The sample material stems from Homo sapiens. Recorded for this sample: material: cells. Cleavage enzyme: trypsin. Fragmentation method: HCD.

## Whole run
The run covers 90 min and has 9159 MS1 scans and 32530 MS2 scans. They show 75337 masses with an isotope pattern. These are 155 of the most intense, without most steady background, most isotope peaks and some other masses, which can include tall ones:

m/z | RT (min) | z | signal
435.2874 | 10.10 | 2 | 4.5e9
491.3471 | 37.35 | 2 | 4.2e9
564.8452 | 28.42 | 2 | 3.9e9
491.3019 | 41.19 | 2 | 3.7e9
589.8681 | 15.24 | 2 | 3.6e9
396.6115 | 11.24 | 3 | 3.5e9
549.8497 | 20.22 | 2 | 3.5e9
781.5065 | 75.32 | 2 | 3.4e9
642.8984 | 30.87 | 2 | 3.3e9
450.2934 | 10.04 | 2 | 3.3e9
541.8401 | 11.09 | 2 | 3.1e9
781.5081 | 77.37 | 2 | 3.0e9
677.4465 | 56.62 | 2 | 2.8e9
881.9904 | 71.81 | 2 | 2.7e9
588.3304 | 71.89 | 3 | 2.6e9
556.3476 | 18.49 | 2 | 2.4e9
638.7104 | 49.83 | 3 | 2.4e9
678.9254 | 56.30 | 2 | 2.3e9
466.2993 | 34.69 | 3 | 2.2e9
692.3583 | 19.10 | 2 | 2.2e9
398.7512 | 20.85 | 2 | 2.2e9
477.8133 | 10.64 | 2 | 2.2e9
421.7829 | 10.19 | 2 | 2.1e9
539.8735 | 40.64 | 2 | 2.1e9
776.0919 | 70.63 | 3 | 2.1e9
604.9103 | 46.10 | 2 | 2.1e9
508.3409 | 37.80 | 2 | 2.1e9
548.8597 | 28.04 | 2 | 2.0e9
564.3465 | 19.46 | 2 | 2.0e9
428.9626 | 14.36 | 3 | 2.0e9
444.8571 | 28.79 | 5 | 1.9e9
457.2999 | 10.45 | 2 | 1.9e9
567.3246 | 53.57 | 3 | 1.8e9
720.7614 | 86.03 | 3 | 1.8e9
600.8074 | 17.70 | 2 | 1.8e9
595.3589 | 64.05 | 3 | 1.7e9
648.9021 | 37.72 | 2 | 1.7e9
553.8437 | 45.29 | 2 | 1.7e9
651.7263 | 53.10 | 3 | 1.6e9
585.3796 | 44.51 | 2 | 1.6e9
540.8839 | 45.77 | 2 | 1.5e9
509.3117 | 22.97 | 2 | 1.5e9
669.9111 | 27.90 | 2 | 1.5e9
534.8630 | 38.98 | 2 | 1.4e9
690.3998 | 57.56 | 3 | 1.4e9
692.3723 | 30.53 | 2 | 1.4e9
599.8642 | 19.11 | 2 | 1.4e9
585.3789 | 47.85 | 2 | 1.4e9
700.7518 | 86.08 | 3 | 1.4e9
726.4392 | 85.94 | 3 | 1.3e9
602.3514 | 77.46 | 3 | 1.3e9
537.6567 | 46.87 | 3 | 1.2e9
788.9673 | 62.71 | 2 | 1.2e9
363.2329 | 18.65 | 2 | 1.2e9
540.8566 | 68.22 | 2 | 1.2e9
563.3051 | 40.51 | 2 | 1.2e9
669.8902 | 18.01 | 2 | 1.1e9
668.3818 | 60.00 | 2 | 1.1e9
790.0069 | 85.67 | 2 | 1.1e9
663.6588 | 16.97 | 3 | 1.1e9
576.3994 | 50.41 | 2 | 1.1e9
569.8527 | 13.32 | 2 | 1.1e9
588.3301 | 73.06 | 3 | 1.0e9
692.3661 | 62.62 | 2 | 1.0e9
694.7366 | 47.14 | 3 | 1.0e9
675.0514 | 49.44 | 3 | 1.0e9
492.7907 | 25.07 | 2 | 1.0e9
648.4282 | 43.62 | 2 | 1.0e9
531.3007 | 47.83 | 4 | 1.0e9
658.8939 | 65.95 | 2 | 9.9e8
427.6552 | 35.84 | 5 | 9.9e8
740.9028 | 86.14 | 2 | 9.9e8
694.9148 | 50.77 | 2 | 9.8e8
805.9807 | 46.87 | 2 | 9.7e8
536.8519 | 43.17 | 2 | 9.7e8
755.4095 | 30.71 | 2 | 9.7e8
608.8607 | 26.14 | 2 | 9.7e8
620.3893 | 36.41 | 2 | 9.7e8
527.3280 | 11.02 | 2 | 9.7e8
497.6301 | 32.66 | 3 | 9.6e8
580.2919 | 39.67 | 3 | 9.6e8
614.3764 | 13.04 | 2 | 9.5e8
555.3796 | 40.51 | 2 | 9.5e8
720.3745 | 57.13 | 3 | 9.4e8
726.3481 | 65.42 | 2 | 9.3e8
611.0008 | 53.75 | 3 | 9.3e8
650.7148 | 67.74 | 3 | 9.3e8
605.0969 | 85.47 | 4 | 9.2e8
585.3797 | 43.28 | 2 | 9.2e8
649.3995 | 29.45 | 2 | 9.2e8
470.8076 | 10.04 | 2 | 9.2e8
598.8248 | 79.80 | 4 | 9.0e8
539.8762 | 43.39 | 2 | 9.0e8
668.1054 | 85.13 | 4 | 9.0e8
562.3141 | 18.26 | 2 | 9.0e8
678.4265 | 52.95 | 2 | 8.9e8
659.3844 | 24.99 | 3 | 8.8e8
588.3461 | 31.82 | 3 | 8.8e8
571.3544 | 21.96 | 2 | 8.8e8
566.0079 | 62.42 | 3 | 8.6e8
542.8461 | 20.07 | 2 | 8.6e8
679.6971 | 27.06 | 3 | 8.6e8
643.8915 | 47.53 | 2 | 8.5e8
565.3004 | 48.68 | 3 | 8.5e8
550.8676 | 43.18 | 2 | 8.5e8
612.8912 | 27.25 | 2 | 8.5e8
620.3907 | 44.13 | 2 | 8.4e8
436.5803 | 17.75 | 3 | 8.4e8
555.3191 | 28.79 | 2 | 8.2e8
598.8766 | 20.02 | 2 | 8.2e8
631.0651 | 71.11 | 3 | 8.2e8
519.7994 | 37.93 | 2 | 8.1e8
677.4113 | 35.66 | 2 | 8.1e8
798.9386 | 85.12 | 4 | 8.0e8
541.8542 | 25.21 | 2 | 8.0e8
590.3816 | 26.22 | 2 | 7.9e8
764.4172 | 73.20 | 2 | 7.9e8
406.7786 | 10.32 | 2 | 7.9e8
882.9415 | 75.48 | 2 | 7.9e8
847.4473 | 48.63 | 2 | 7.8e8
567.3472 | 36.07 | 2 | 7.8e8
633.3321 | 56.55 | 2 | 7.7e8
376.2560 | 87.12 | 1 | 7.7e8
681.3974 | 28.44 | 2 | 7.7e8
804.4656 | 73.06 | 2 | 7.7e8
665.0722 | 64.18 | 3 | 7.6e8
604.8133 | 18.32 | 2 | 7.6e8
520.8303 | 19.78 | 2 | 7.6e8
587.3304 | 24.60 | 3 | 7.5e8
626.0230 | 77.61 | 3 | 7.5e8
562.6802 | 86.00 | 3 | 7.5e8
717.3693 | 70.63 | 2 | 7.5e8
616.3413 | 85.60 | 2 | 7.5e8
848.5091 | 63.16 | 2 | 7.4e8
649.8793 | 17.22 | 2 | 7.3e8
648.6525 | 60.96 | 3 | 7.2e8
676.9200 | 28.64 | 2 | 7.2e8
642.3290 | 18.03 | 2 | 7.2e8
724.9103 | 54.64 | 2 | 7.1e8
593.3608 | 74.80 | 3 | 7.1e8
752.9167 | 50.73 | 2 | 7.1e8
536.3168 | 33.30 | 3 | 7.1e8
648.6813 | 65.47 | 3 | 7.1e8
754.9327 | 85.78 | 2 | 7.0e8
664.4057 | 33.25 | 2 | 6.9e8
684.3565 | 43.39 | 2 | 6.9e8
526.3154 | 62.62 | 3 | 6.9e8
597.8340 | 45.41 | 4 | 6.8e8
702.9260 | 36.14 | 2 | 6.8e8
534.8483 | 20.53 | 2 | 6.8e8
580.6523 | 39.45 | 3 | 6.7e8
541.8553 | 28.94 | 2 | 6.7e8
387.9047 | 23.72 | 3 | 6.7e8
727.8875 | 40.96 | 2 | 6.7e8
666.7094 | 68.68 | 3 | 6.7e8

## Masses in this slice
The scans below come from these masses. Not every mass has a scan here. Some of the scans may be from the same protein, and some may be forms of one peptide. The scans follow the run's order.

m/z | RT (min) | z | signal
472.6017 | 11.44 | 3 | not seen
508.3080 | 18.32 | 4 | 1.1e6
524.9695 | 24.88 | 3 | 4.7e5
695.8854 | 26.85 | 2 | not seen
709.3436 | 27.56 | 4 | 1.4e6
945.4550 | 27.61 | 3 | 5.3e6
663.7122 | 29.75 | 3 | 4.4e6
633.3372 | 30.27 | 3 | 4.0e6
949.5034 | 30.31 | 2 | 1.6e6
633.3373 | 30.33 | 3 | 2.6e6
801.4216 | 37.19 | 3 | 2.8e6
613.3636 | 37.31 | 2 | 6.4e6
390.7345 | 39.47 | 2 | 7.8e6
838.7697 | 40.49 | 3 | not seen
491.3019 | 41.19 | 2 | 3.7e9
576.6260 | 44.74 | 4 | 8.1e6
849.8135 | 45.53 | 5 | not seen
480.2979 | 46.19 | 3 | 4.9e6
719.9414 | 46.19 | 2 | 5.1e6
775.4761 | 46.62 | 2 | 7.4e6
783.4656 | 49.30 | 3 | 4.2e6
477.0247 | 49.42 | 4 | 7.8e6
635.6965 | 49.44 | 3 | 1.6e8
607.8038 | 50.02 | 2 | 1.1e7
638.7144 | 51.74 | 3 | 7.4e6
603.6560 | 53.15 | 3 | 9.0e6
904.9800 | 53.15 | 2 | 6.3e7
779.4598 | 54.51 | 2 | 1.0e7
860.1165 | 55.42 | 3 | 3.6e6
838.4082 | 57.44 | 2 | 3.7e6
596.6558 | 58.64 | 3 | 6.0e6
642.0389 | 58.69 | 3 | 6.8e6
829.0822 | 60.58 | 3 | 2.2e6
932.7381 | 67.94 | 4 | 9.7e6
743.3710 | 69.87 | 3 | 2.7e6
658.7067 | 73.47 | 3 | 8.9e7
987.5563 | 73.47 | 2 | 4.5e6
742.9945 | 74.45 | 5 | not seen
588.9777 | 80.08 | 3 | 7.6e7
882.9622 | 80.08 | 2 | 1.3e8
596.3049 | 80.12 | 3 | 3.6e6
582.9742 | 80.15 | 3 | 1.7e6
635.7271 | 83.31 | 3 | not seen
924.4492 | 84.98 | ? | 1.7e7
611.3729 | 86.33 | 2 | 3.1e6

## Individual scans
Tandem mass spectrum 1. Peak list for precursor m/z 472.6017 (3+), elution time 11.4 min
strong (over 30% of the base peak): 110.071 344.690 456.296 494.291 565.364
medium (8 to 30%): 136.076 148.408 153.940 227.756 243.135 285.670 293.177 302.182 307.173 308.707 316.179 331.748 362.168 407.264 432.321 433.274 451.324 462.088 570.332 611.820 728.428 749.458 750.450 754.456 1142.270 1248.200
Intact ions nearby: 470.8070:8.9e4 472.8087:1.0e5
Peak annotations: no ion series assigned
Peptide matches: no reliable match

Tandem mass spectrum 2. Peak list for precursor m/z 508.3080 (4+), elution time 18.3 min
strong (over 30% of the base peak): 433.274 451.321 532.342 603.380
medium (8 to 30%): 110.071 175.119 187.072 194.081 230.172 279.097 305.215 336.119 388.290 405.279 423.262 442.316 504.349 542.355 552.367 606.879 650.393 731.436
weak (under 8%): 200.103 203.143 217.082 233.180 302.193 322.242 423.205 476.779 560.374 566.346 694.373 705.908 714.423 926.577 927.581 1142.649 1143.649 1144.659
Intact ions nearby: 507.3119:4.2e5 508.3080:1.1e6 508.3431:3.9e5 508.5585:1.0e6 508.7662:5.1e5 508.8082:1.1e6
Peak annotations: y1 (451.32), y2++ (442.32), y4++ (542.36), y5++ (606.88), y6++ (650.39), y7++ (714.42), b1 (433.27), b2 (532.34), b3 (603.38), b4 (731.44), y7-NH3++ (705.91), a1 (405.28), a2 (504.35), internal-AQ (200.10), internal-SE (217.08), whole tag (305.22)
Peptide matches:
1. [+304.2071]-QVAQSEAEK[+304.2071]K[+304.2071]: near certain
Source protein: Zinc finger CCCH domain-containing protein 15 (ZC3H15, Q8WU90)

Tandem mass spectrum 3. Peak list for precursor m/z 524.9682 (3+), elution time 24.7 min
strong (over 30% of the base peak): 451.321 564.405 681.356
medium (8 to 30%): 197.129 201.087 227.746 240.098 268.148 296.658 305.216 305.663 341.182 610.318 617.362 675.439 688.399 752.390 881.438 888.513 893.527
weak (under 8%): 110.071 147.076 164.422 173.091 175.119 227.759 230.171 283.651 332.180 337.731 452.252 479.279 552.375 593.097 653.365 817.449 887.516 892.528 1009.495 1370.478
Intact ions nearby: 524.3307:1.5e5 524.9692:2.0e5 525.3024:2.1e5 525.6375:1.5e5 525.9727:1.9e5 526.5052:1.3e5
Peak annotations: y1 (451.32), y2 (564.41), b1 (452.25), b3 (610.32), b4 (681.36), b5 (752.39), b6 (881.44), b7 (1009.50), y3-NH3 (675.44), b4-CH4SO (617.36), b5-CH4SO (688.40), a4 (653.37), internal-AE-CO (173.09), internal-AE (201.09), whole tag (305.22)
Peptide matches:
1. [+304.2071]-M[+15.9949]TGAAEQIK[+304.2071]: near certain
Source protein: Translationally-controlled tumor protein (TPT1, P13693) (or a close relative)

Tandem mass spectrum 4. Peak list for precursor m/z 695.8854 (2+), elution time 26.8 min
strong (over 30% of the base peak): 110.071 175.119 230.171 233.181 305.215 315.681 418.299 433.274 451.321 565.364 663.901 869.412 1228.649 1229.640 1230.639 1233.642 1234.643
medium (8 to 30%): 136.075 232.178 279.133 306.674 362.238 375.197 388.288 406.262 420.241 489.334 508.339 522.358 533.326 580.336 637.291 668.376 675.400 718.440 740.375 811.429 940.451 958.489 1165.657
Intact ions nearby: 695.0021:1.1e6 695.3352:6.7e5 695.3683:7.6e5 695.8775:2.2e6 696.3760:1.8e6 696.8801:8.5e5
Peak annotations: y1 (451.32), y2 (522.36), y4 (811.43), y5 (958.49), b1 (362.24), b2 (433.27), b3 (580.34), b4 (740.38), b5 (869.41), b6 (940.45), whole tag (305.22)
Peptide matches:
1. [+304.2071]-GAFC[+57.0215]EAK[+304.2071]: near certain
Source protein: AT-rich interactive domain-containing protein 4B (ARID4B, Q4LE39) (or a close relative)

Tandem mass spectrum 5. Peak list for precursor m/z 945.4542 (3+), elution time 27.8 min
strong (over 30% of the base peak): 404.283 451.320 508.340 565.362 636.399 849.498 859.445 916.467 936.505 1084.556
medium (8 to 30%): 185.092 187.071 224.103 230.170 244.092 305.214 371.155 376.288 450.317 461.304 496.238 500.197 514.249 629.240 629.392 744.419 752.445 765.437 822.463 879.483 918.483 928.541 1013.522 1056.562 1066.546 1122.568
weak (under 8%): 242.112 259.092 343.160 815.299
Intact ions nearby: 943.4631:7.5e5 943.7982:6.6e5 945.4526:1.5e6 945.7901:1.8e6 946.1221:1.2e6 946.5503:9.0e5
Peak annotations: y1 (451.32), y2 (508.34), y3 (565.36), y4 (636.40), y5 (765.44), y6 (822.46), y7 (879.48), y8 (936.51), y10 (1122.57), b1 (404.28), b2 (461.30), b4 (629.39), b5 (744.42), b6 (859.45), b7 (916.47), b8 (1013.52), b9 (1084.56), b9-H2O (1066.55), a1 (376.29), a9 (1056.56), internal-PS (185.09), internal-AD (187.07), internal-PSG-H2O (224.10), internal-PSG (242.11), internal-GEG (244.09), internal-EE (259.09), internal-PSGE (371.16), internal-PSGEE (500.20), internal-PSGEEE (629.24), whole tag (305.21)
Peptide matches:
1. [+304.2071]-VGPADDGPAPSGEEEGEGGGEAGGK[+304.2071]: near certain
Source protein: General transcription factor 3C polypeptide 4 (GTF3C4, Q9UKN8)

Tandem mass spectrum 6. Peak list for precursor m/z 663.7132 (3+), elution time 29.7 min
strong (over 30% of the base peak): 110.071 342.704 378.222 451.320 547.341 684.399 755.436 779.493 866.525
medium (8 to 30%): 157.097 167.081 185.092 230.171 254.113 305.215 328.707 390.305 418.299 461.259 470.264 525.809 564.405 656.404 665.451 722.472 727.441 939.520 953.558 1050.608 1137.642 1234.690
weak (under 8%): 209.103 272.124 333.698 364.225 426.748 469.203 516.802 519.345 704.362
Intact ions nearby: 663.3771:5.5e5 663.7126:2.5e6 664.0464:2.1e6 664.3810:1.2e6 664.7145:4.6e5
Peak annotations: y1 (451.32), y2 (564.41), y3 (665.45), y4 (722.47), y5 (779.49), y6 (866.53), y7 (953.56), y8 (1050.61), y8++ (525.81), y9 (1137.64), y10 (1234.69), b1 (418.30), b2 (547.34), b3 (684.40), b3++ (342.70), b4 (755.44), b4++ (378.22), b5++ (426.75), b6 (939.52), b6++ (470.26), y8-H2O++ (516.80), b3-H2O++ (333.70), b6-H2O++ (461.26), b12-H2O++ (704.36), a1 (390.31), a2 (519.35), a3 (656.40), a4 (727.44), internal-PS-CO (157.10), internal-PS-H2O (167.08), internal-PS (185.09), internal-HA (209.10), internal-SPS-H2O (254.11), internal-SPS (272.12), immonium H (110.07), whole tag (305.22)
Peptide matches:
1. [+304.2071]-IEHAPSPSSGGTLK[+304.2071]: near certain
Source protein: Cyclin-dependent kinase 13 (CDK13, Q14004)

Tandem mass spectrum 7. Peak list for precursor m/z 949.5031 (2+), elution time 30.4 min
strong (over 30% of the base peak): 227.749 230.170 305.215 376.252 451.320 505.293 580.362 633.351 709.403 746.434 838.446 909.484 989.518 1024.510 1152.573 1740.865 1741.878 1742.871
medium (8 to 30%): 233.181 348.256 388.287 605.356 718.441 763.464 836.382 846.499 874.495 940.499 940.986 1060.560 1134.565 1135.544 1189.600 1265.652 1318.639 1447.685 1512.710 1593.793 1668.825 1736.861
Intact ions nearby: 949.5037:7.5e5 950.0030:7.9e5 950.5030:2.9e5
Peak annotations: y1 (451.32), y2 (580.36), y3 (709.40), y4 (838.45), y5 (909.48), y6 (1024.51), y7 (1152.57), y8 (1265.65), b1 (376.25), b2 (505.29), b3 (633.35), b4 (746.43), b5 (874.50), b6 (989.52), b7 (1060.56), b8 (1189.60), b9 (1318.64), b10 (1447.69), y7-H2O (1134.57), y7-NH3 (1135.54), a1 (348.26), a3 (605.36), a4 (718.44), a5 (846.50), precursor-H2O++ (940.50), precursor-NH3++ (940.99), whole tag (305.22)
Peptide matches:
1. [+304.2071]-AEQLQDAEEEK[+304.2071]: near certain
Source protein: Thioredoxin-related transmembrane protein 4 (TMX4, Q9H1E5)

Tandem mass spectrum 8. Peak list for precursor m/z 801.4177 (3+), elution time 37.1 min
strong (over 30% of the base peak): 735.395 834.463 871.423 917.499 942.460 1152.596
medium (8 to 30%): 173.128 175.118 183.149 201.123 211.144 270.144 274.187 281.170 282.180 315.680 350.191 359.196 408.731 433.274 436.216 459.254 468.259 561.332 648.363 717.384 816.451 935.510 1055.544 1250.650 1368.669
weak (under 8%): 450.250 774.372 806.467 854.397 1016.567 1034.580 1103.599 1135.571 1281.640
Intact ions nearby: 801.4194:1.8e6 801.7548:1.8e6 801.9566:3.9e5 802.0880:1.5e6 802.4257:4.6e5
Peak annotations: y1 (175.12), y2 (274.19), y6 (774.37), y7 (871.42), y7++ (436.22), y8 (942.46), y9 (1055.54), y10 (1152.60), y11 (1281.64), y12 (1368.67), b1 (433.27), b2 (561.33), b3 (648.36), b4 (735.40), b5 (834.46), b6 (935.51), b7 (1034.58), b9 (1250.65), y7-NH3 (854.40), y10-NH3 (1135.57), b4-H2O (717.38), b5-H2O (816.45), b6-H2O (917.50), b7-H2O (1016.57), b8-H2O (1103.60), a5 (806.47), internal-VT-CO (173.13), internal-PL-CO (183.15), internal-VT (201.12), internal-PL (211.14), internal-PLA (282.18)
Peptide matches:
1. [+304.2071]-QQSSVTVSEPLAPNQEEVR: near certain
Source protein: AT-rich interactive domain-containing protein 4B (ARID4B, Q4LE39)

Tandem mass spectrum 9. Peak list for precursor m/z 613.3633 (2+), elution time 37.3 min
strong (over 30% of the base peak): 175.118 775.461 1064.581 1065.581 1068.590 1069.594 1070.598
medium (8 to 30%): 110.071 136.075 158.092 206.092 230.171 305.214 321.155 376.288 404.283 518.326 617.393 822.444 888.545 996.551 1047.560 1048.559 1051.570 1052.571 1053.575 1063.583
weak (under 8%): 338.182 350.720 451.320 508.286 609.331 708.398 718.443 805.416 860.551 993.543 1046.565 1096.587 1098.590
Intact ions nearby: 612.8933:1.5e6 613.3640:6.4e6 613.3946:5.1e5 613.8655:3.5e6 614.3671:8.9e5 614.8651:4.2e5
Peak annotations: y1 (175.12), y2 (338.18), y4 (508.29), y5 (609.33), y6 (708.40), y7 (822.44), b1 (404.28), b2 (518.33), b3 (617.39), b4 (718.44), b5 (775.46), b6 (888.55), y1-NH3 (158.09), y2-NH3 (321.16), y7-NH3 (805.42), a1 (376.29), a6 (860.55), immonium Y (136.08), whole tag (305.21)
Peptide matches:
1. [+304.2071]-VNVTGIYR: near certain
Source protein: DNA replication licensing factor MCM4 (MCM4, P33991)

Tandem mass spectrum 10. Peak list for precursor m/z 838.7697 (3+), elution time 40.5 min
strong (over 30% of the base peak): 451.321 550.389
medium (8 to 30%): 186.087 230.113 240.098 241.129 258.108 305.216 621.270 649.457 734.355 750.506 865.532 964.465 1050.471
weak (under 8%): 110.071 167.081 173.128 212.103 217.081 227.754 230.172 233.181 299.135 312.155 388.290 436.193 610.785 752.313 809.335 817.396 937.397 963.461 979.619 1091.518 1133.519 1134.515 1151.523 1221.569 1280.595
Peak annotations: y1 (451.32), y2 (550.39), y3 (649.46), y4 (750.51), y5 (865.53), b3 (186.09), b8 (752.31), b9 (809.34), b10 (937.40), b11 (1050.47), b12 (1151.52), b12-H2O (1133.52), b12-NH3 (1134.52), internal-TQ-H2O (212.10), internal-DT (217.08), internal-TQ (230.11), internal-QE-H2O (240.10), internal-QE (258.11), immonium H (110.07), whole tag (305.22)
Peptide matches:
1. GAGM[+15.9949]PGQHGQITQQELDTVVK[+304.2071]: likely
2. GAGMP[+15.9949]GQHGQITQQELDTVVK[+304.2071]: long shot
Same sequence; the site is what is uncertain.
Source protein: Protein ERGIC-53 (LMAN1, P49257)

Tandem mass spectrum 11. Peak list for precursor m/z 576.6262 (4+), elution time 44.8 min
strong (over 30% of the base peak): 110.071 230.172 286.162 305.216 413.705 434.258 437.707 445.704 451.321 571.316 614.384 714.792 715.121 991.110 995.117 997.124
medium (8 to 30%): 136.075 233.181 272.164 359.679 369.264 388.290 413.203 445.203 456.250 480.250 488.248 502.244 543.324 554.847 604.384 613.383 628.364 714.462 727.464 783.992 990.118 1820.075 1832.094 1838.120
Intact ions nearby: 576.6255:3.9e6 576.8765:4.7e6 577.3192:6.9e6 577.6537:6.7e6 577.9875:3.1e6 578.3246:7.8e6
Peak annotations: y1 (451.32), y8++ (783.99), b1++ (369.26), b4++ (554.85), b5++ (604.38), whole tag (305.22)
Peptide matches:
1. [+304.2071]-K[+304.2071]LEEVVNK[+304.2071]K[+304.2071]: very likely
Source protein: Zinc finger CCCH domain-containing protein 15 (ZC3H15, Q8WU90)

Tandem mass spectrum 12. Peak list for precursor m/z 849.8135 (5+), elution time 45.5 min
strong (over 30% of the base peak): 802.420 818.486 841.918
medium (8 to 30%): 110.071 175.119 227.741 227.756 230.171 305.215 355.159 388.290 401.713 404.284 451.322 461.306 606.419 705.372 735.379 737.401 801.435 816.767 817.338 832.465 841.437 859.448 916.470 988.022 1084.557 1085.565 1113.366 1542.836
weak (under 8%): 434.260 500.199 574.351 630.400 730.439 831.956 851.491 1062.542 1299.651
Peak annotations: y1 (175.12), y7 (705.37), y8 (802.42), y8++ (401.71), b1 (404.28), b2 (461.31), b6 (859.45), b7 (916.47), b9 (1084.56), b6-H2O (841.44), internal-PAAD (355.16), internal-PSGEE (500.20), internal-K[+304.2071]EPA (730.44), whole tag (305.22), b9 isotope (1085.57)
Peptide matches:
1. [+304.2071]-VGPADDGPAPSGEEEGEGGGEAGGK[+304.2071]EPAADAAPGPSAAFR as its M+2 isotope: toss-up
Source protein: General transcription factor 3C polypeptide 4 (GTF3C4, Q9UKN8), if the peptide is right

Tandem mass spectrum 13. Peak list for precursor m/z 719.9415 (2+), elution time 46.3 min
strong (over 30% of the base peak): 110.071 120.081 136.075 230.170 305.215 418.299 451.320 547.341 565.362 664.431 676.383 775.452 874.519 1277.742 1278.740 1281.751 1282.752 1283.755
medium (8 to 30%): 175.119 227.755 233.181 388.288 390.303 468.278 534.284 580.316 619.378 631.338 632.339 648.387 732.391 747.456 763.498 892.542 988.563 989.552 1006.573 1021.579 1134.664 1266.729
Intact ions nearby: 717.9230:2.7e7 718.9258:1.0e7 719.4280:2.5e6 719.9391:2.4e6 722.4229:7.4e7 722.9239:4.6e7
Peak annotations: y1 (451.32), y2 (565.36), y3 (664.43), y4 (763.50), y5 (892.54), y6 (1021.58), b1 (418.30), b2 (547.34), b3 (676.38), b4 (775.45), b5 (874.52), b6 (988.56), a1 (390.30), a3 (648.39), a4 (747.46), whole tag (305.22)
Peptide matches:
1. [+304.2071]-LEEVVNK[+304.2071]: near certain
Source protein: Zinc finger CCCH domain-containing protein 15 (ZC3H15, Q8WU90)

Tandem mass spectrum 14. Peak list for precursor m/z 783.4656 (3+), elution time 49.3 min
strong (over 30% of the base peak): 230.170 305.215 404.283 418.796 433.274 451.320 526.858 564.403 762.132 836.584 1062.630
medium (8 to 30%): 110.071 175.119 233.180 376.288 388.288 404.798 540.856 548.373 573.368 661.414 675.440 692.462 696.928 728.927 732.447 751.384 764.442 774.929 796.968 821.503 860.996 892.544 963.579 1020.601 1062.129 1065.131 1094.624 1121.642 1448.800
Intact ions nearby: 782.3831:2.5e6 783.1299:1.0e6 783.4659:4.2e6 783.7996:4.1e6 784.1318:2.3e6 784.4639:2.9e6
Peak annotations: y1 (451.32), y2 (564.40), y3 (692.46), y4 (821.50), y5 (892.54), y6 (963.58), y7 (1020.60), y8 (1121.64), b1 (404.28), b2 (836.58), b2++ (418.80), b4++ (540.86), b8++ (728.93), b9++ (764.44), y3-NH3 (675.44), y11-CH4SO (1448.80), a1 (376.29), precursor-CH4SO+++ (762.13), whole tag (305.22)
Peptide matches:
1. [+304.2071]-VK[+304.2071]PFM[+15.9949]TGAAEQIK[+304.2071]: near certain
Source protein: Translationally-controlled tumor protein (TPT1, P13693) (or a close relative)

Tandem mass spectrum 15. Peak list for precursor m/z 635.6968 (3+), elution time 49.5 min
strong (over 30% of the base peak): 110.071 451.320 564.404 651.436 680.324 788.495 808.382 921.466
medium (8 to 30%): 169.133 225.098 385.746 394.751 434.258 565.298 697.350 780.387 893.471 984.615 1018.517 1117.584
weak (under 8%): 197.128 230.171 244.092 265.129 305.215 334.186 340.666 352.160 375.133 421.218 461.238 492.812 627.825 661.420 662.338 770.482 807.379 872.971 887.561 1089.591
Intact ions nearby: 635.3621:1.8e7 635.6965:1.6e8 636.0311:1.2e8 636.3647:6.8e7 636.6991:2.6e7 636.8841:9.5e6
Peak annotations: y1 (451.32), y2 (564.40), y3 (651.44), y4 (788.50), y4++ (394.75), y5 (887.56), y6 (984.62), y6++ (492.81), b1 (434.26), b2 (565.30), b3 (680.32), b4 (808.38), b5 (921.47), b6 (1018.52), b7 (1117.58), b8++ (627.83), y4-H2O (770.48), y4-H2O++ (385.75), b9-H2O++ (662.34), a4 (780.39), a5 (893.47), a7 (1089.59), internal-PV-CO (169.13), internal-PV (197.13), internal-HS (225.10), internal-DQ (244.09), internal-PVH (334.19), internal-MDQ (375.13), internal-PVHS (421.22), immonium H (110.07), whole tag (305.22)
Peptide matches:
1. [+304.2071]-EMDQLPVHSIK[+304.2071]: near certain
Source protein: General transcription factor 3C polypeptide 4 (GTF3C4, Q9UKN8)

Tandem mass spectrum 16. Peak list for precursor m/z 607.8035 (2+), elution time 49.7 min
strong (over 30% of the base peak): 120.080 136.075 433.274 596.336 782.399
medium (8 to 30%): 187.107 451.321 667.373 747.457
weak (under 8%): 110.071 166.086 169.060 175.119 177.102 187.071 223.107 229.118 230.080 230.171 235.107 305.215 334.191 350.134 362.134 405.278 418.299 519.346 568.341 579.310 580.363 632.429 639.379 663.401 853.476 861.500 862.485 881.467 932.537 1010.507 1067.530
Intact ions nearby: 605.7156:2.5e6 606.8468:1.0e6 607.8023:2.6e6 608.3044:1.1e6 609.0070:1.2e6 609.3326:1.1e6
Peak annotations: y1 (166.09), y2 (223.11), b1 (433.27), b2 (596.34), b3 (667.37), b4 (782.40), b5 (881.47), b2-NH3 (579.31), a1 (405.28), a2 (568.34), a3 (639.38), a5 (853.48), internal-E[-18.0106]G (169.06), internal-AD (187.07), internal-YA (235.11), internal-YAD (350.13), immonium F (120.08), immonium Y (136.08), whole tag (305.22)
Peptide matches:
1. [+304.2071]-QYADVE[-18.0106]GF: likely
Source protein: Isoform 2 of Heterogeneous nuclear ribonucleoprotein K (HNRNPK, P61978-2) (or a close relative), if the peptide is right

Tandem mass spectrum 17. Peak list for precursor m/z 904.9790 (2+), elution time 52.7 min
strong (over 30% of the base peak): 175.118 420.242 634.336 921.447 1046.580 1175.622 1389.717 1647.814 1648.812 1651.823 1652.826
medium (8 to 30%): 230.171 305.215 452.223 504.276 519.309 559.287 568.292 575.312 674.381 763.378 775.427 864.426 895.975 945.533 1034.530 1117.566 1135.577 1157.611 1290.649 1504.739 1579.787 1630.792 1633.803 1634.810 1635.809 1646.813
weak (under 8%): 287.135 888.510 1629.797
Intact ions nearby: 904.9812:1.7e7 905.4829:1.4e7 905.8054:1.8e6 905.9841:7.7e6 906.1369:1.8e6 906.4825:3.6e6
Peak annotations: y1 (175.12), y4 (504.28), y5 (575.31), y6 (674.38), y7 (775.43), y8 (888.51), y9 (945.53), y10 (1046.58), y11 (1175.62), y12 (1290.65), y13 (1389.72), b1 (420.24), b2 (519.31), b3 (634.34), b4 (763.38), b5 (864.43), b6 (921.45), b7 (1034.53), b8 (1135.58), y2-NH3 (287.14), y11-H2O (1157.61), b8-H2O (1117.57), precursor-H2O++ (895.98), whole tag (305.22)
Peptide matches:
1. [+304.2071]-DVDETGITVASLER: near certain
Source protein: Zinc finger CCCH domain-containing protein 15 (ZC3H15, Q8WU90)

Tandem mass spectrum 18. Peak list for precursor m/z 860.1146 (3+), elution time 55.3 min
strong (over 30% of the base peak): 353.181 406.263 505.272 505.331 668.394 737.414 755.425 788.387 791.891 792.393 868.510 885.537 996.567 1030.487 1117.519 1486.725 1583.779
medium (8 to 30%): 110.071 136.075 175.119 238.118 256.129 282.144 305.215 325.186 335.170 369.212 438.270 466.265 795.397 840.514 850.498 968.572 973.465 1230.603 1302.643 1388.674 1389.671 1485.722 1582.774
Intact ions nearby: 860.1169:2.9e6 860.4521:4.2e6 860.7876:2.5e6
Peak annotations: y1 (175.12), y4 (505.27), y7 (788.39), y9 (973.47), y10 (1030.49), y11 (1117.52), y12 (1230.60), y14 (1388.67), y15 (1485.72), y16 (1582.77), y16++ (791.89), b1 (406.26), b2 (505.33), b3 (668.39), b4 (755.43), b5 (868.51), b6 (996.57), b4-H2O (737.41), b5-H2O (850.50), a5 (840.51), a6 (968.57), internal-PSA-H2O (238.12), internal-PSA (256.13), internal-PPS (282.14), internal-PPSA (353.18), internal-PSAL (369.21), internal-PPSAL (466.27), immonium Y (136.08), whole tag (305.22), y16++ isotope (792.39), y14 isotope (1389.67), y15 isotope (1486.73), y16 isotope (1583.78)
Peptide matches:
1. [+304.2071]-TVYSLQPPSALSGGQPADTQTR: near certain
Source protein: Small kinetochore-associated protein (KNSTRN, Q9Y448)

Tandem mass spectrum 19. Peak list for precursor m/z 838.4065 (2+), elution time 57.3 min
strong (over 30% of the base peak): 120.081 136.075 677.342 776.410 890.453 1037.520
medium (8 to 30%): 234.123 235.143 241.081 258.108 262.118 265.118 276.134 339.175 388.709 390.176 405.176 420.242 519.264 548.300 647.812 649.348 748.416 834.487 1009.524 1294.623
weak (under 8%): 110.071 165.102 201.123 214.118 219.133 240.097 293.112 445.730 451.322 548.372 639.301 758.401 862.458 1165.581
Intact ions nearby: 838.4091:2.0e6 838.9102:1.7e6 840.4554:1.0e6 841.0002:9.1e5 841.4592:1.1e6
Peak annotations: y2 (219.13), y5 (639.30), b1 (420.24), b2 (548.30), b3 (677.34), b4 (776.41), b5 (890.45), b6 (1037.52), b7 (1165.58), b8 (1294.62), y2-H2O (201.12), b4-H2O (758.40), a3 (649.35), a4 (748.42), a5 (862.46), a6 (1009.52), internal-VN (214.12), internal-NF-CO (234.12), internal-QE-H2O (240.10), internal-QE (258.11), internal-NF (262.12), internal-EY-CO (265.12), internal-FQ (276.13), internal-EY (293.11), internal-NFQ (390.18), internal-FQE (405.18), immonium F (120.08), immonium Y (136.08)
Peptide matches:
1. [+304.2071]-DQEVNFQEYVT: near certain
Source protein: Protein S100-A6 (S100A6, P06703)

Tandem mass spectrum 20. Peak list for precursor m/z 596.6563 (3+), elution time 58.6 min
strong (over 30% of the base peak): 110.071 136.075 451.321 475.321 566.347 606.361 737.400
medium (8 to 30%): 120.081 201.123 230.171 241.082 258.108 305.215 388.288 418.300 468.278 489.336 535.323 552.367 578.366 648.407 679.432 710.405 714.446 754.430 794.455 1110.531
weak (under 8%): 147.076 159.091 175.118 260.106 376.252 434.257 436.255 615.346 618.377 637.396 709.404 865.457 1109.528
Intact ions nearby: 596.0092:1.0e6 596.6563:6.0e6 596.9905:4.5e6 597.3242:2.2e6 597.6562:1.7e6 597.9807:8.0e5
Peak annotations: y1 (451.32), y2 (566.35), y3 (679.43), y4 (794.46), b1 (418.30), b2 (475.32), b3 (606.36), b4 (737.40), b5 (865.46), b7 (1109.53), a3 (578.37), a4 (709.40), internal-QE (258.11), internal-MQ (260.11), whole tag (305.22)
Peptide matches:
1. [+304.2071]-LGMMQEDIDK[+304.2071]: near certain
Source protein: E3 ubiquitin-protein ligase DZIP3 (DZIP3, Q86Y13)

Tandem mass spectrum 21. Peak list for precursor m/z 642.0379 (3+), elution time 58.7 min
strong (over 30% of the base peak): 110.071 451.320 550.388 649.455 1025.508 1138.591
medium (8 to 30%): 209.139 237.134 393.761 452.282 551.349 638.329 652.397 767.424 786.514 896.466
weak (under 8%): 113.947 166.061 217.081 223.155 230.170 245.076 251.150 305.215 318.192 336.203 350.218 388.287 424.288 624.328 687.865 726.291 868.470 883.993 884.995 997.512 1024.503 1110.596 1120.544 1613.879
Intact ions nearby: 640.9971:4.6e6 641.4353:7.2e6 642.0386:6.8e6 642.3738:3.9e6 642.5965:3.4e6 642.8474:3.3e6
Peak annotations: y1 (451.32), y2 (550.39), y3 (649.46), y4 (786.51), y4++ (393.76), b1 (452.28), b2 (551.35), b3 (652.40), b4 (767.42), b5 (896.47), b6 (1025.51), b7 (1138.59), b8++ (638.33), b9++ (687.87), a1 (424.29), a5 (868.47), a6 (997.51), a7 (1110.60), internal-HV-CO (209.14), internal-TD (217.08), internal-LH-CO (223.16), internal-HV (237.13), internal-DE (245.08), internal-LH (251.15), internal-HVV (336.20), internal-LHV (350.22), immonium H (110.07), whole tag (305.22)
Peptide matches:
1. [+304.2071]-FVTDEELHVVK[+304.2071]: near certain
Source protein: Lebercilin (LCA5, Q86VQ0)

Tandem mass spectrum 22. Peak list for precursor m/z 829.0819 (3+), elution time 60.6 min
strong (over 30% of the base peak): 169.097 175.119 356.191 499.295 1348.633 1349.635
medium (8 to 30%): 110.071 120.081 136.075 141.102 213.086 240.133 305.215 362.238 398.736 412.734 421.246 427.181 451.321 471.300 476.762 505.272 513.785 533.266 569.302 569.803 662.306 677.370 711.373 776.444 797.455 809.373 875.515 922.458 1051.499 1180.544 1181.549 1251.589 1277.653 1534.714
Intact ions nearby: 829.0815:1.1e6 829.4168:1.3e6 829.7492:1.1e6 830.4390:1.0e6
Peak annotations: y1 (175.12), y5 (533.27), y6 (662.31), y7 (809.37), y8 (922.46), y9 (1051.50), y10 (1180.54), y11 (1251.59), y12 (1348.63), b1 (362.24), b2 (499.30), b4 (711.37), b4++ (356.19), b5++ (412.73), b6++ (476.76), b7++ (505.27), b8++ (569.30), a2 (471.30), internal-PA-CO (141.10), internal-PA (169.10), internal-PD (213.09), internal-PAEE (427.18), immonium H (110.07), immonium F (120.08), whole tag (305.22), b8++ isotope (569.80), y10 isotope (1181.55), y12 isotope (1349.64)
Peptide matches:
1. [+304.2071]-GHPDLQGQPAEEIFESVGDR: near certain
Source protein: Protein ERGIC-53 (LMAN1, P49257)

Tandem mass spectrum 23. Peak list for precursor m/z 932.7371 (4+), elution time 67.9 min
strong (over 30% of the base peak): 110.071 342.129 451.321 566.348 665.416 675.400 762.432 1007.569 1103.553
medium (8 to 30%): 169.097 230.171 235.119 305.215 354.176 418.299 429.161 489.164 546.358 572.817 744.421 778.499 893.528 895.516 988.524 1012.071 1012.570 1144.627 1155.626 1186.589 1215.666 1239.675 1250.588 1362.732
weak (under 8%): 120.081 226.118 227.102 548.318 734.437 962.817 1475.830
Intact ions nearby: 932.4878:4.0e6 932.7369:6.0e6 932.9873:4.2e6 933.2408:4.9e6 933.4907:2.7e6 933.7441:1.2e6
Peak annotations: y1 (451.32), y2 (566.35), y3 (665.42), y4 (778.50), y5 (893.53), y6 (1007.57), y7 (1144.63), y7++ (572.82), y8 (1215.67), y9 (1362.73), y10 (1475.83), y15++ (1012.07), b1 (418.30), b2 (546.36), b3 (675.40), b4 (762.43), b6 (988.52), b7 (1103.55), b8 (1250.59), b4-H2O (744.42), b8-CH4SO (1186.59), a4 (734.44), internal-PA (169.10), internal-PAG (226.12), internal-PE (227.10), internal-PH (235.12), internal-PED (342.13), internal-PAGQ (354.18), internal-SPED (429.16), internal-PEDM[+15.9949] (489.16), internal-PHTVI (548.32), immonium H (110.07), immonium F (120.08), whole tag (305.22), y15++ isotope (1012.57)
Peptide matches:
1. [+304.2071]-LQESPEDM[+15.9949]PAGQTPHTVILFAHNDLVDK[+304.2071] as its M+1 isotope: likely
2. [+304.2071]-LQESPEDM[+15.9949]PAGQ[+0.9840]TPHTVILFAHNDLVDK[+304.2071]: long shot
The 1 Da shift has two readings: isotope or deamidation.
Source protein: DNA replication licensing factor MCM4 (MCM4, P33991)

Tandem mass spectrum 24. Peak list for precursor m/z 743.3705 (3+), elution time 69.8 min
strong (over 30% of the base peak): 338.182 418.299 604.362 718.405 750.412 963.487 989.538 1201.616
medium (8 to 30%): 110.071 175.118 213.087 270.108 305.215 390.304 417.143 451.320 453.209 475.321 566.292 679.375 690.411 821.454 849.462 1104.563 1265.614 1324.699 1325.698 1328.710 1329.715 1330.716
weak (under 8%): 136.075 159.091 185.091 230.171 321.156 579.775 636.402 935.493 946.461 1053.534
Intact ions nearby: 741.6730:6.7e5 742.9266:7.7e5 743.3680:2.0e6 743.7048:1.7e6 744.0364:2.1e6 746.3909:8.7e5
Peak annotations: y1 (175.12), y2 (338.18), y3 (453.21), y4 (566.29), y5 (679.38), y6 (750.41), y9 (1053.53), y11 (1265.61), b1 (418.30), b2 (475.32), b3 (604.36), b4 (718.41), b6 (963.49), y2-NH3 (321.16), y9-CH4SO (989.54), y10-CH4SO (1104.56), y11-CH4SO (1201.62), b6-NH3 (946.46), a1 (390.30), a4 (690.41), a6 (935.49), internal-PD-CO (185.09), internal-PD (213.09), internal-PDG (270.11), internal-PDGM[+15.9949] (417.14), immonium Y (136.08), whole tag (305.22)
Peptide matches:
1. [+304.2071]-IGENMNPDGM[+15.9949]VALLDYR: near certain
Source protein: Translationally-controlled tumor protein (TPT1, P13693)

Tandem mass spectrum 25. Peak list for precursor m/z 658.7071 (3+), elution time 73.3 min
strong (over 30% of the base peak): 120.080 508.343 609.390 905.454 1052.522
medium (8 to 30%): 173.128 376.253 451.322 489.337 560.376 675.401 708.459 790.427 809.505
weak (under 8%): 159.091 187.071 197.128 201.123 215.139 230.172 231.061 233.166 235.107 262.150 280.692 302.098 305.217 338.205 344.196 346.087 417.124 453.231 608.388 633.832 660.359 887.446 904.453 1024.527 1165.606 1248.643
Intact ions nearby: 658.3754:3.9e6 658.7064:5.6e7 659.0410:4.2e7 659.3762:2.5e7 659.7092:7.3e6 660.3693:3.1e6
Peak annotations: y1 (451.32), y2 (508.34), y3 (609.39), y4 (708.46), y5 (809.51), b1 (376.25), b2 (489.34), b3 (560.38), b4 (675.40), b5 (790.43), b6 (905.45), b7 (1052.52), b8 (1165.61), b6-H2O (887.45), b9-H2O (1248.64), a7 (1024.53), internal-TV-CO (173.13), internal-AD (187.07), internal-LT-H2O (197.13), internal-TV (201.12), internal-LT (215.14), internal-DD (231.06), internal-ADD (302.10), internal-DDD (346.09), internal-ADDD (417.12), immonium F (120.08), whole tag (305.22)
Peptide matches:
1. [+304.2071]-ALADDDFLTVTGK[+304.2071]: near certain
Source protein: DNA replication licensing factor MCM4 (MCM4, P33991)

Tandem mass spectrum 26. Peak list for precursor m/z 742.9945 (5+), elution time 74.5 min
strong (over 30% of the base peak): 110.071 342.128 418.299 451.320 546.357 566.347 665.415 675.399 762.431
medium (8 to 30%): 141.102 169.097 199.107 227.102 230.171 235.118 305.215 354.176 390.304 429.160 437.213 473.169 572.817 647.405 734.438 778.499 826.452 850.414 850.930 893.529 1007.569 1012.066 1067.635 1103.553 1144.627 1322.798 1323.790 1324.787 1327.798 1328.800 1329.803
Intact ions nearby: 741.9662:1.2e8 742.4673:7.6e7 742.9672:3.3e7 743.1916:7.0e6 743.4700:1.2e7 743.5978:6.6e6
Peak annotations: y1 (451.32), y2 (566.35), y3 (665.42), y4 (778.50), y5 (893.53), y6 (1007.57), y7 (1144.63), y7++ (572.82), y15++ (1012.07), y20+++ (826.45), b1 (418.30), b2 (546.36), b3 (675.40), b4 (762.43), b7 (1103.55), a1 (390.30), a3 (647.41), a4 (734.44), internal-PA-CO (141.10), internal-PA (169.10), internal-TP (199.11), internal-PE (227.10), internal-PH (235.12), internal-PED (342.13), internal-PAGQ (354.18), internal-SPED (429.16), internal-TPHT (437.21), internal-PEDM (473.17), immonium H (110.07), whole tag (305.22)
Peptide matches:
1. [+304.2071]-LQESPEDMPAGQTPHTVILFAHNDLVDK[+304.2071]: near certain
Source protein: DNA replication licensing factor MCM4 (MCM4, P33991)

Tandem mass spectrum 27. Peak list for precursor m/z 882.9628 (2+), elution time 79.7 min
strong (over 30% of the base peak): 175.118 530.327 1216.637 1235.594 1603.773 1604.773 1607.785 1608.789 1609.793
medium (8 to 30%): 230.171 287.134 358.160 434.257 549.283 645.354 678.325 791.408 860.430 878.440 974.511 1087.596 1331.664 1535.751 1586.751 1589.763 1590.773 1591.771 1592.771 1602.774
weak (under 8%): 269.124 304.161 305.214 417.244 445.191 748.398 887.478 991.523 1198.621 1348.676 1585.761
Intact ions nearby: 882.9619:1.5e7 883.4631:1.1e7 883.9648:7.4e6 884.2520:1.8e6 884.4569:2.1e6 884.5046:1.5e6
Peak annotations: y1 (175.12), y2 (304.16), y3 (417.24), y4 (530.33), y5 (645.35), y7 (887.48), y8 (974.51), y9 (1087.60), y10 (1216.64), y11 (1331.66), b1 (434.26), b2 (549.28), b3 (678.33), b4 (791.41), b5 (878.44), b6 (991.52), b8 (1235.59), b9 (1348.68), y2-NH3 (287.13), y10-H2O (1198.62), b5-H2O (860.43), internal-DEI (358.16), internal-DEIS (445.19), whole tag (305.21)
Peptide matches:
1. [+304.2071]-EDEISLEDLIER: near certain
Source protein: Zinc finger CCCH domain-containing protein 15 (ZC3H15, Q8WU90)

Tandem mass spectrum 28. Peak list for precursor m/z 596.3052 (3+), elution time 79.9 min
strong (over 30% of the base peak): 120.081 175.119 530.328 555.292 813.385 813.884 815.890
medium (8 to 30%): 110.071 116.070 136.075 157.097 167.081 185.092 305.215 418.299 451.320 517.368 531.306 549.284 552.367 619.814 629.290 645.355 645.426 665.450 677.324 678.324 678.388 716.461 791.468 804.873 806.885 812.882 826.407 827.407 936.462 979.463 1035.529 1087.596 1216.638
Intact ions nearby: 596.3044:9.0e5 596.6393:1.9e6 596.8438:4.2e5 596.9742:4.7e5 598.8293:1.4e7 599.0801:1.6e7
Relative to scan 27, the neutral mass is about 21.98 Da heavier. Recurring here: that scan's b2, y1, y4, y5 and y9. Moved by the same mass: that scan's b4 to 813.39.
Peak annotations: y1 (175.12), y4 (530.33), y5 (645.36), y9 (1087.60), y10++ (619.81), y11++ (677.32), b2 (549.28), b4 (813.39), whole tag (305.22)
Peptide matches:
1. [+304.2071]-EDEISLEDLIER, carrying a sodium ion in place of a proton (+21.982 Da) at an undetermined site: very likely
Source protein: Zinc finger CCCH domain-containing protein 15 (ZC3H15, Q8WU90)

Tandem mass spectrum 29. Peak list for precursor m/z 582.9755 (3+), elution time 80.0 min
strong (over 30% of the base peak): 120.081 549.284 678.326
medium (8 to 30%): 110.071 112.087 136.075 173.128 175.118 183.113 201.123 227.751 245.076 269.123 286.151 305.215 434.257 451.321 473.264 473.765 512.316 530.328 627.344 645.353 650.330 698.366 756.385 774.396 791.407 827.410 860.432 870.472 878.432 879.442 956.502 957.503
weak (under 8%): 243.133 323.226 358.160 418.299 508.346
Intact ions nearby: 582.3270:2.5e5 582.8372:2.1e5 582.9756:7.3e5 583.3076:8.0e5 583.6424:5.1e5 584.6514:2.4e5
Peak annotations: no ion series assigned
Peptide matches: unassigned

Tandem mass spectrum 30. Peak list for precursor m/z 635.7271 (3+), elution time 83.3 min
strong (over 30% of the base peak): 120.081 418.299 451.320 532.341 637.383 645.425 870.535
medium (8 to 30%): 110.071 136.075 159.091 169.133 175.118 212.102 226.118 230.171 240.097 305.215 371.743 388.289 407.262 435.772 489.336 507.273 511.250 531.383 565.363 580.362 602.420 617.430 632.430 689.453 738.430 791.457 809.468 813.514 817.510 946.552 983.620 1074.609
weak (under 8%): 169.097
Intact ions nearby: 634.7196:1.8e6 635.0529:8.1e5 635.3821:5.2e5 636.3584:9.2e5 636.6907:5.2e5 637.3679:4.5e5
Peak annotations: y1 (451.32), y2 (580.36), y3 (637.38), y4 (738.43), y5 (809.47), b1 (418.30), b2 (532.34), b3 (645.43), b5 (813.51), b6 (870.54), b7 (983.62), y5-H2O (791.46), a3 (617.43), internal-PA (169.10), internal-PAG (226.12), whole tag (305.22)
Peptide matches:
1. [+304.2071]-INLPAGILATGEK[+304.2071]: near certain
Source protein: Cyclin-dependent kinase 13 (CDK13, Q14004)

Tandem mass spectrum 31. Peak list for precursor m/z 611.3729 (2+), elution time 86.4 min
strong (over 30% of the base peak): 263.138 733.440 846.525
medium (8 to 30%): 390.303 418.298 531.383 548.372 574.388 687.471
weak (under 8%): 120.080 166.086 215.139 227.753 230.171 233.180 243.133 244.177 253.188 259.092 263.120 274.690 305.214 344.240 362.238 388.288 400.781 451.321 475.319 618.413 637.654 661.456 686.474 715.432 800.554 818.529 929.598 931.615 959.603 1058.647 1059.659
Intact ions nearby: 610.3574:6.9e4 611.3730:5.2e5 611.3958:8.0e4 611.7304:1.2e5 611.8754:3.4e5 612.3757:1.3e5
Peak annotations: y1 (166.09), y2 (263.14), b1 (418.30), b2 (531.38), b3 (618.41), b4 (733.44), b5 (846.53), b6 (959.60), b4-H2O (715.43), a1 (390.30), a5 (818.53), a6 (931.62), immonium F (120.08), whole tag (305.21)
Peptide matches:
1. [+304.2071]-ILSDLLPF: near certain
Source protein: Rho guanine nucleotide exchange factor 1 (ARHGEF1, Q92888)

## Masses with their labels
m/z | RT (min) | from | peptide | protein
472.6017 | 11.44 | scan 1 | not assigned | -
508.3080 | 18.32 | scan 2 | [+304.2071]-QVAQSEAEK[+304.2071]K[+304.2071] | ZC3H15
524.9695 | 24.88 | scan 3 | [+304.2071]-M[+15.9949]TGAAEQIK[+304.2071] | TPT1 (or a close relative)
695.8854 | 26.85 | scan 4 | [+304.2071]-GAFC[+57.0215]EAK[+304.2071] | ARID4B (or a close relative)
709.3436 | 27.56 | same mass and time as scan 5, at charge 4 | [+304.2071]-VGPADDGPAPSGEEEGEGGGEAGGK[+304.2071] | GTF3C4
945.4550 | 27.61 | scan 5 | [+304.2071]-VGPADDGPAPSGEEEGEGGGEAGGK[+304.2071] | GTF3C4
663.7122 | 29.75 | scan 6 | [+304.2071]-IEHAPSPSSGGTLK[+304.2071] | CDK13
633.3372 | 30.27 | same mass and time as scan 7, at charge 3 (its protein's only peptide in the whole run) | [+304.2071]-AEQLQDAEEEK[+304.2071] | TMX4 (rests on one peptide)
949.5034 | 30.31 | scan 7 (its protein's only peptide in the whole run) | [+304.2071]-AEQLQDAEEEK[+304.2071] | TMX4 (rests on one peptide)
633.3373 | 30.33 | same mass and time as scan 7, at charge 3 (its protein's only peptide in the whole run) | [+304.2071]-AEQLQDAEEEK[+304.2071] | TMX4 (rests on one peptide)
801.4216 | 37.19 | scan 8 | [+304.2071]-QQSSVTVSEPLAPNQEEVR | ARID4B
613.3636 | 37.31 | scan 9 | [+304.2071]-VNVTGIYR | MCM4
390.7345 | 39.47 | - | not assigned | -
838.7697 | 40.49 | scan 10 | GAGM[+15.9949]PGQHGQITQQELDTVVK[+304.2071] (site uncertain) | LMAN1
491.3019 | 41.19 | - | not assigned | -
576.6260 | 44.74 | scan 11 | [+304.2071]-K[+304.2071]LEEVVNK[+304.2071]K[+304.2071] | ZC3H15
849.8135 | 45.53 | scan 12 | [+304.2071]-VGPADDGPAPSGEEEGEGGGEAGGK[+304.2071]EPAADAAPGPSAAFR as its M+2 isotope (uncertain) | GTF3C4, if the peptide is right
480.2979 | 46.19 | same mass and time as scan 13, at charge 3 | [+304.2071]-LEEVVNK[+304.2071] | ZC3H15
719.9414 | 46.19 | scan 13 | [+304.2071]-LEEVVNK[+304.2071] | ZC3H15
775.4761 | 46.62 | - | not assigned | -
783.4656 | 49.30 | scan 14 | [+304.2071]-VK[+304.2071]PFM[+15.9949]TGAAEQIK[+304.2071] | TPT1 (or a close relative)
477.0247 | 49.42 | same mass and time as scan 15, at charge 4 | [+304.2071]-EMDQLPVHSIK[+304.2071] | GTF3C4
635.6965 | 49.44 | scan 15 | [+304.2071]-EMDQLPVHSIK[+304.2071] | GTF3C4
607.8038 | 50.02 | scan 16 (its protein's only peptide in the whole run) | [+304.2071]-QYADVE[-18.0106]GF (uncertain) | HNRNPK (or a close relative), if the peptide is right (rests on one peptide)
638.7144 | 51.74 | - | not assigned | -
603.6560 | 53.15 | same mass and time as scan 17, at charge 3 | [+304.2071]-DVDETGITVASLER | ZC3H15
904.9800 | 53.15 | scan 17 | [+304.2071]-DVDETGITVASLER | ZC3H15
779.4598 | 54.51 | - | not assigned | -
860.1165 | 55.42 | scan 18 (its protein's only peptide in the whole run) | [+304.2071]-TVYSLQPPSALSGGQPADTQTR | KNSTRN (rests on one peptide)
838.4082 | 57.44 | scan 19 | [+304.2071]-DQEVNFQEYVT | S100A6
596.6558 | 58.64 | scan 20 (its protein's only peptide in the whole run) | [+304.2071]-LGMMQEDIDK[+304.2071] | DZIP3 (rests on one peptide)
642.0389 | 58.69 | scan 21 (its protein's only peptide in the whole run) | [+304.2071]-FVTDEELHVVK[+304.2071] | LCA5 (rests on one peptide)
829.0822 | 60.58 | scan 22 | [+304.2071]-GHPDLQGQPAEEIFESVGDR | LMAN1
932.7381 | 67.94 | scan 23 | [+304.2071]-LQESPEDM[+15.9949]PAGQTPHTVILFAHNDLVDK[+304.2071] as its M+1 isotope (uncertain) | MCM4
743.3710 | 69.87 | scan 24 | [+304.2071]-IGENMNPDGM[+15.9949]VALLDYR | TPT1
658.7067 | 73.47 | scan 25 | [+304.2071]-ALADDDFLTVTGK[+304.2071] | MCM4
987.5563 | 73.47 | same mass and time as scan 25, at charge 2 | [+304.2071]-ALADDDFLTVTGK[+304.2071] | MCM4
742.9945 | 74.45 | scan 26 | [+304.2071]-LQESPEDMPAGQTPHTVILFAHNDLVDK[+304.2071] | MCM4
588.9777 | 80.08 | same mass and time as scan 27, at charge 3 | [+304.2071]-EDEISLEDLIER | ZC3H15
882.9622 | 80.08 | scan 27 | [+304.2071]-EDEISLEDLIER | ZC3H15
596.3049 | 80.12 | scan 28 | [+304.2071]-EDEISLEDLIER plus a sodium ion in place of a proton (+21.982 Da), site not determined | ZC3H15
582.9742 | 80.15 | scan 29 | not assigned | -
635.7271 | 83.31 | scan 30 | [+304.2071]-INLPAGILATGEK[+304.2071] | CDK13
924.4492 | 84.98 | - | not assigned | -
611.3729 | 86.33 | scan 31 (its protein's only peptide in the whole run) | [+304.2071]-ILSDLLPF | ARHGEF1 (rests on one peptide)

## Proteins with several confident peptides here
- Scans 2, 11, 13, 17, 27 and 28: 5 peptides of Zinc finger CCCH domain-containing protein 15 (ZC3H15, Q8WU90). These scans cover residues 59-68, 157-165, 227-238 and 341-354 of its 426 residues.
- Scans 3, 14 and 24: 3 peptides of Translationally-controlled tumor protein (TPT1, P13693). These scans cover residues 111-123 and 136-152 of its 172 residues. 2 of the peptides could also come from a close relative.
- Scans 4 and 8: 2 peptides of AT-rich interactive domain-containing protein 4B (ARID4B, Q4LE39). These scans cover residues 22-28 and 1041-1059 of its 1312 residues. 1 of the peptides could also come from a close relative.
- Scans 5 and 15: 2 peptides of General transcription factor 3C polypeptide 4 (GTF3C4, Q9UKN8). These scans cover residues 9-33 and 365-375 of its 822 residues. Scan 12 may belong here too.
- Scans 6 and 30: 2 peptides of Cyclin-dependent kinase 13 (CDK13, Q14004). These scans cover residues 520-533 and 1129-1141 of its 1512 residues.
- Scans 9, 23, 25 and 26: 3 peptides of DNA replication licensing factor MCM4 (MCM4, P33991). These scans cover residues 354-381, 388-395 and 846-858 of its 863 residues.
- Scans 10 and 22: 2 peptides of Protein ERGIC-53 (LMAN1, P49257). These scans cover residues 310-329 and 374-394 of its 510 residues.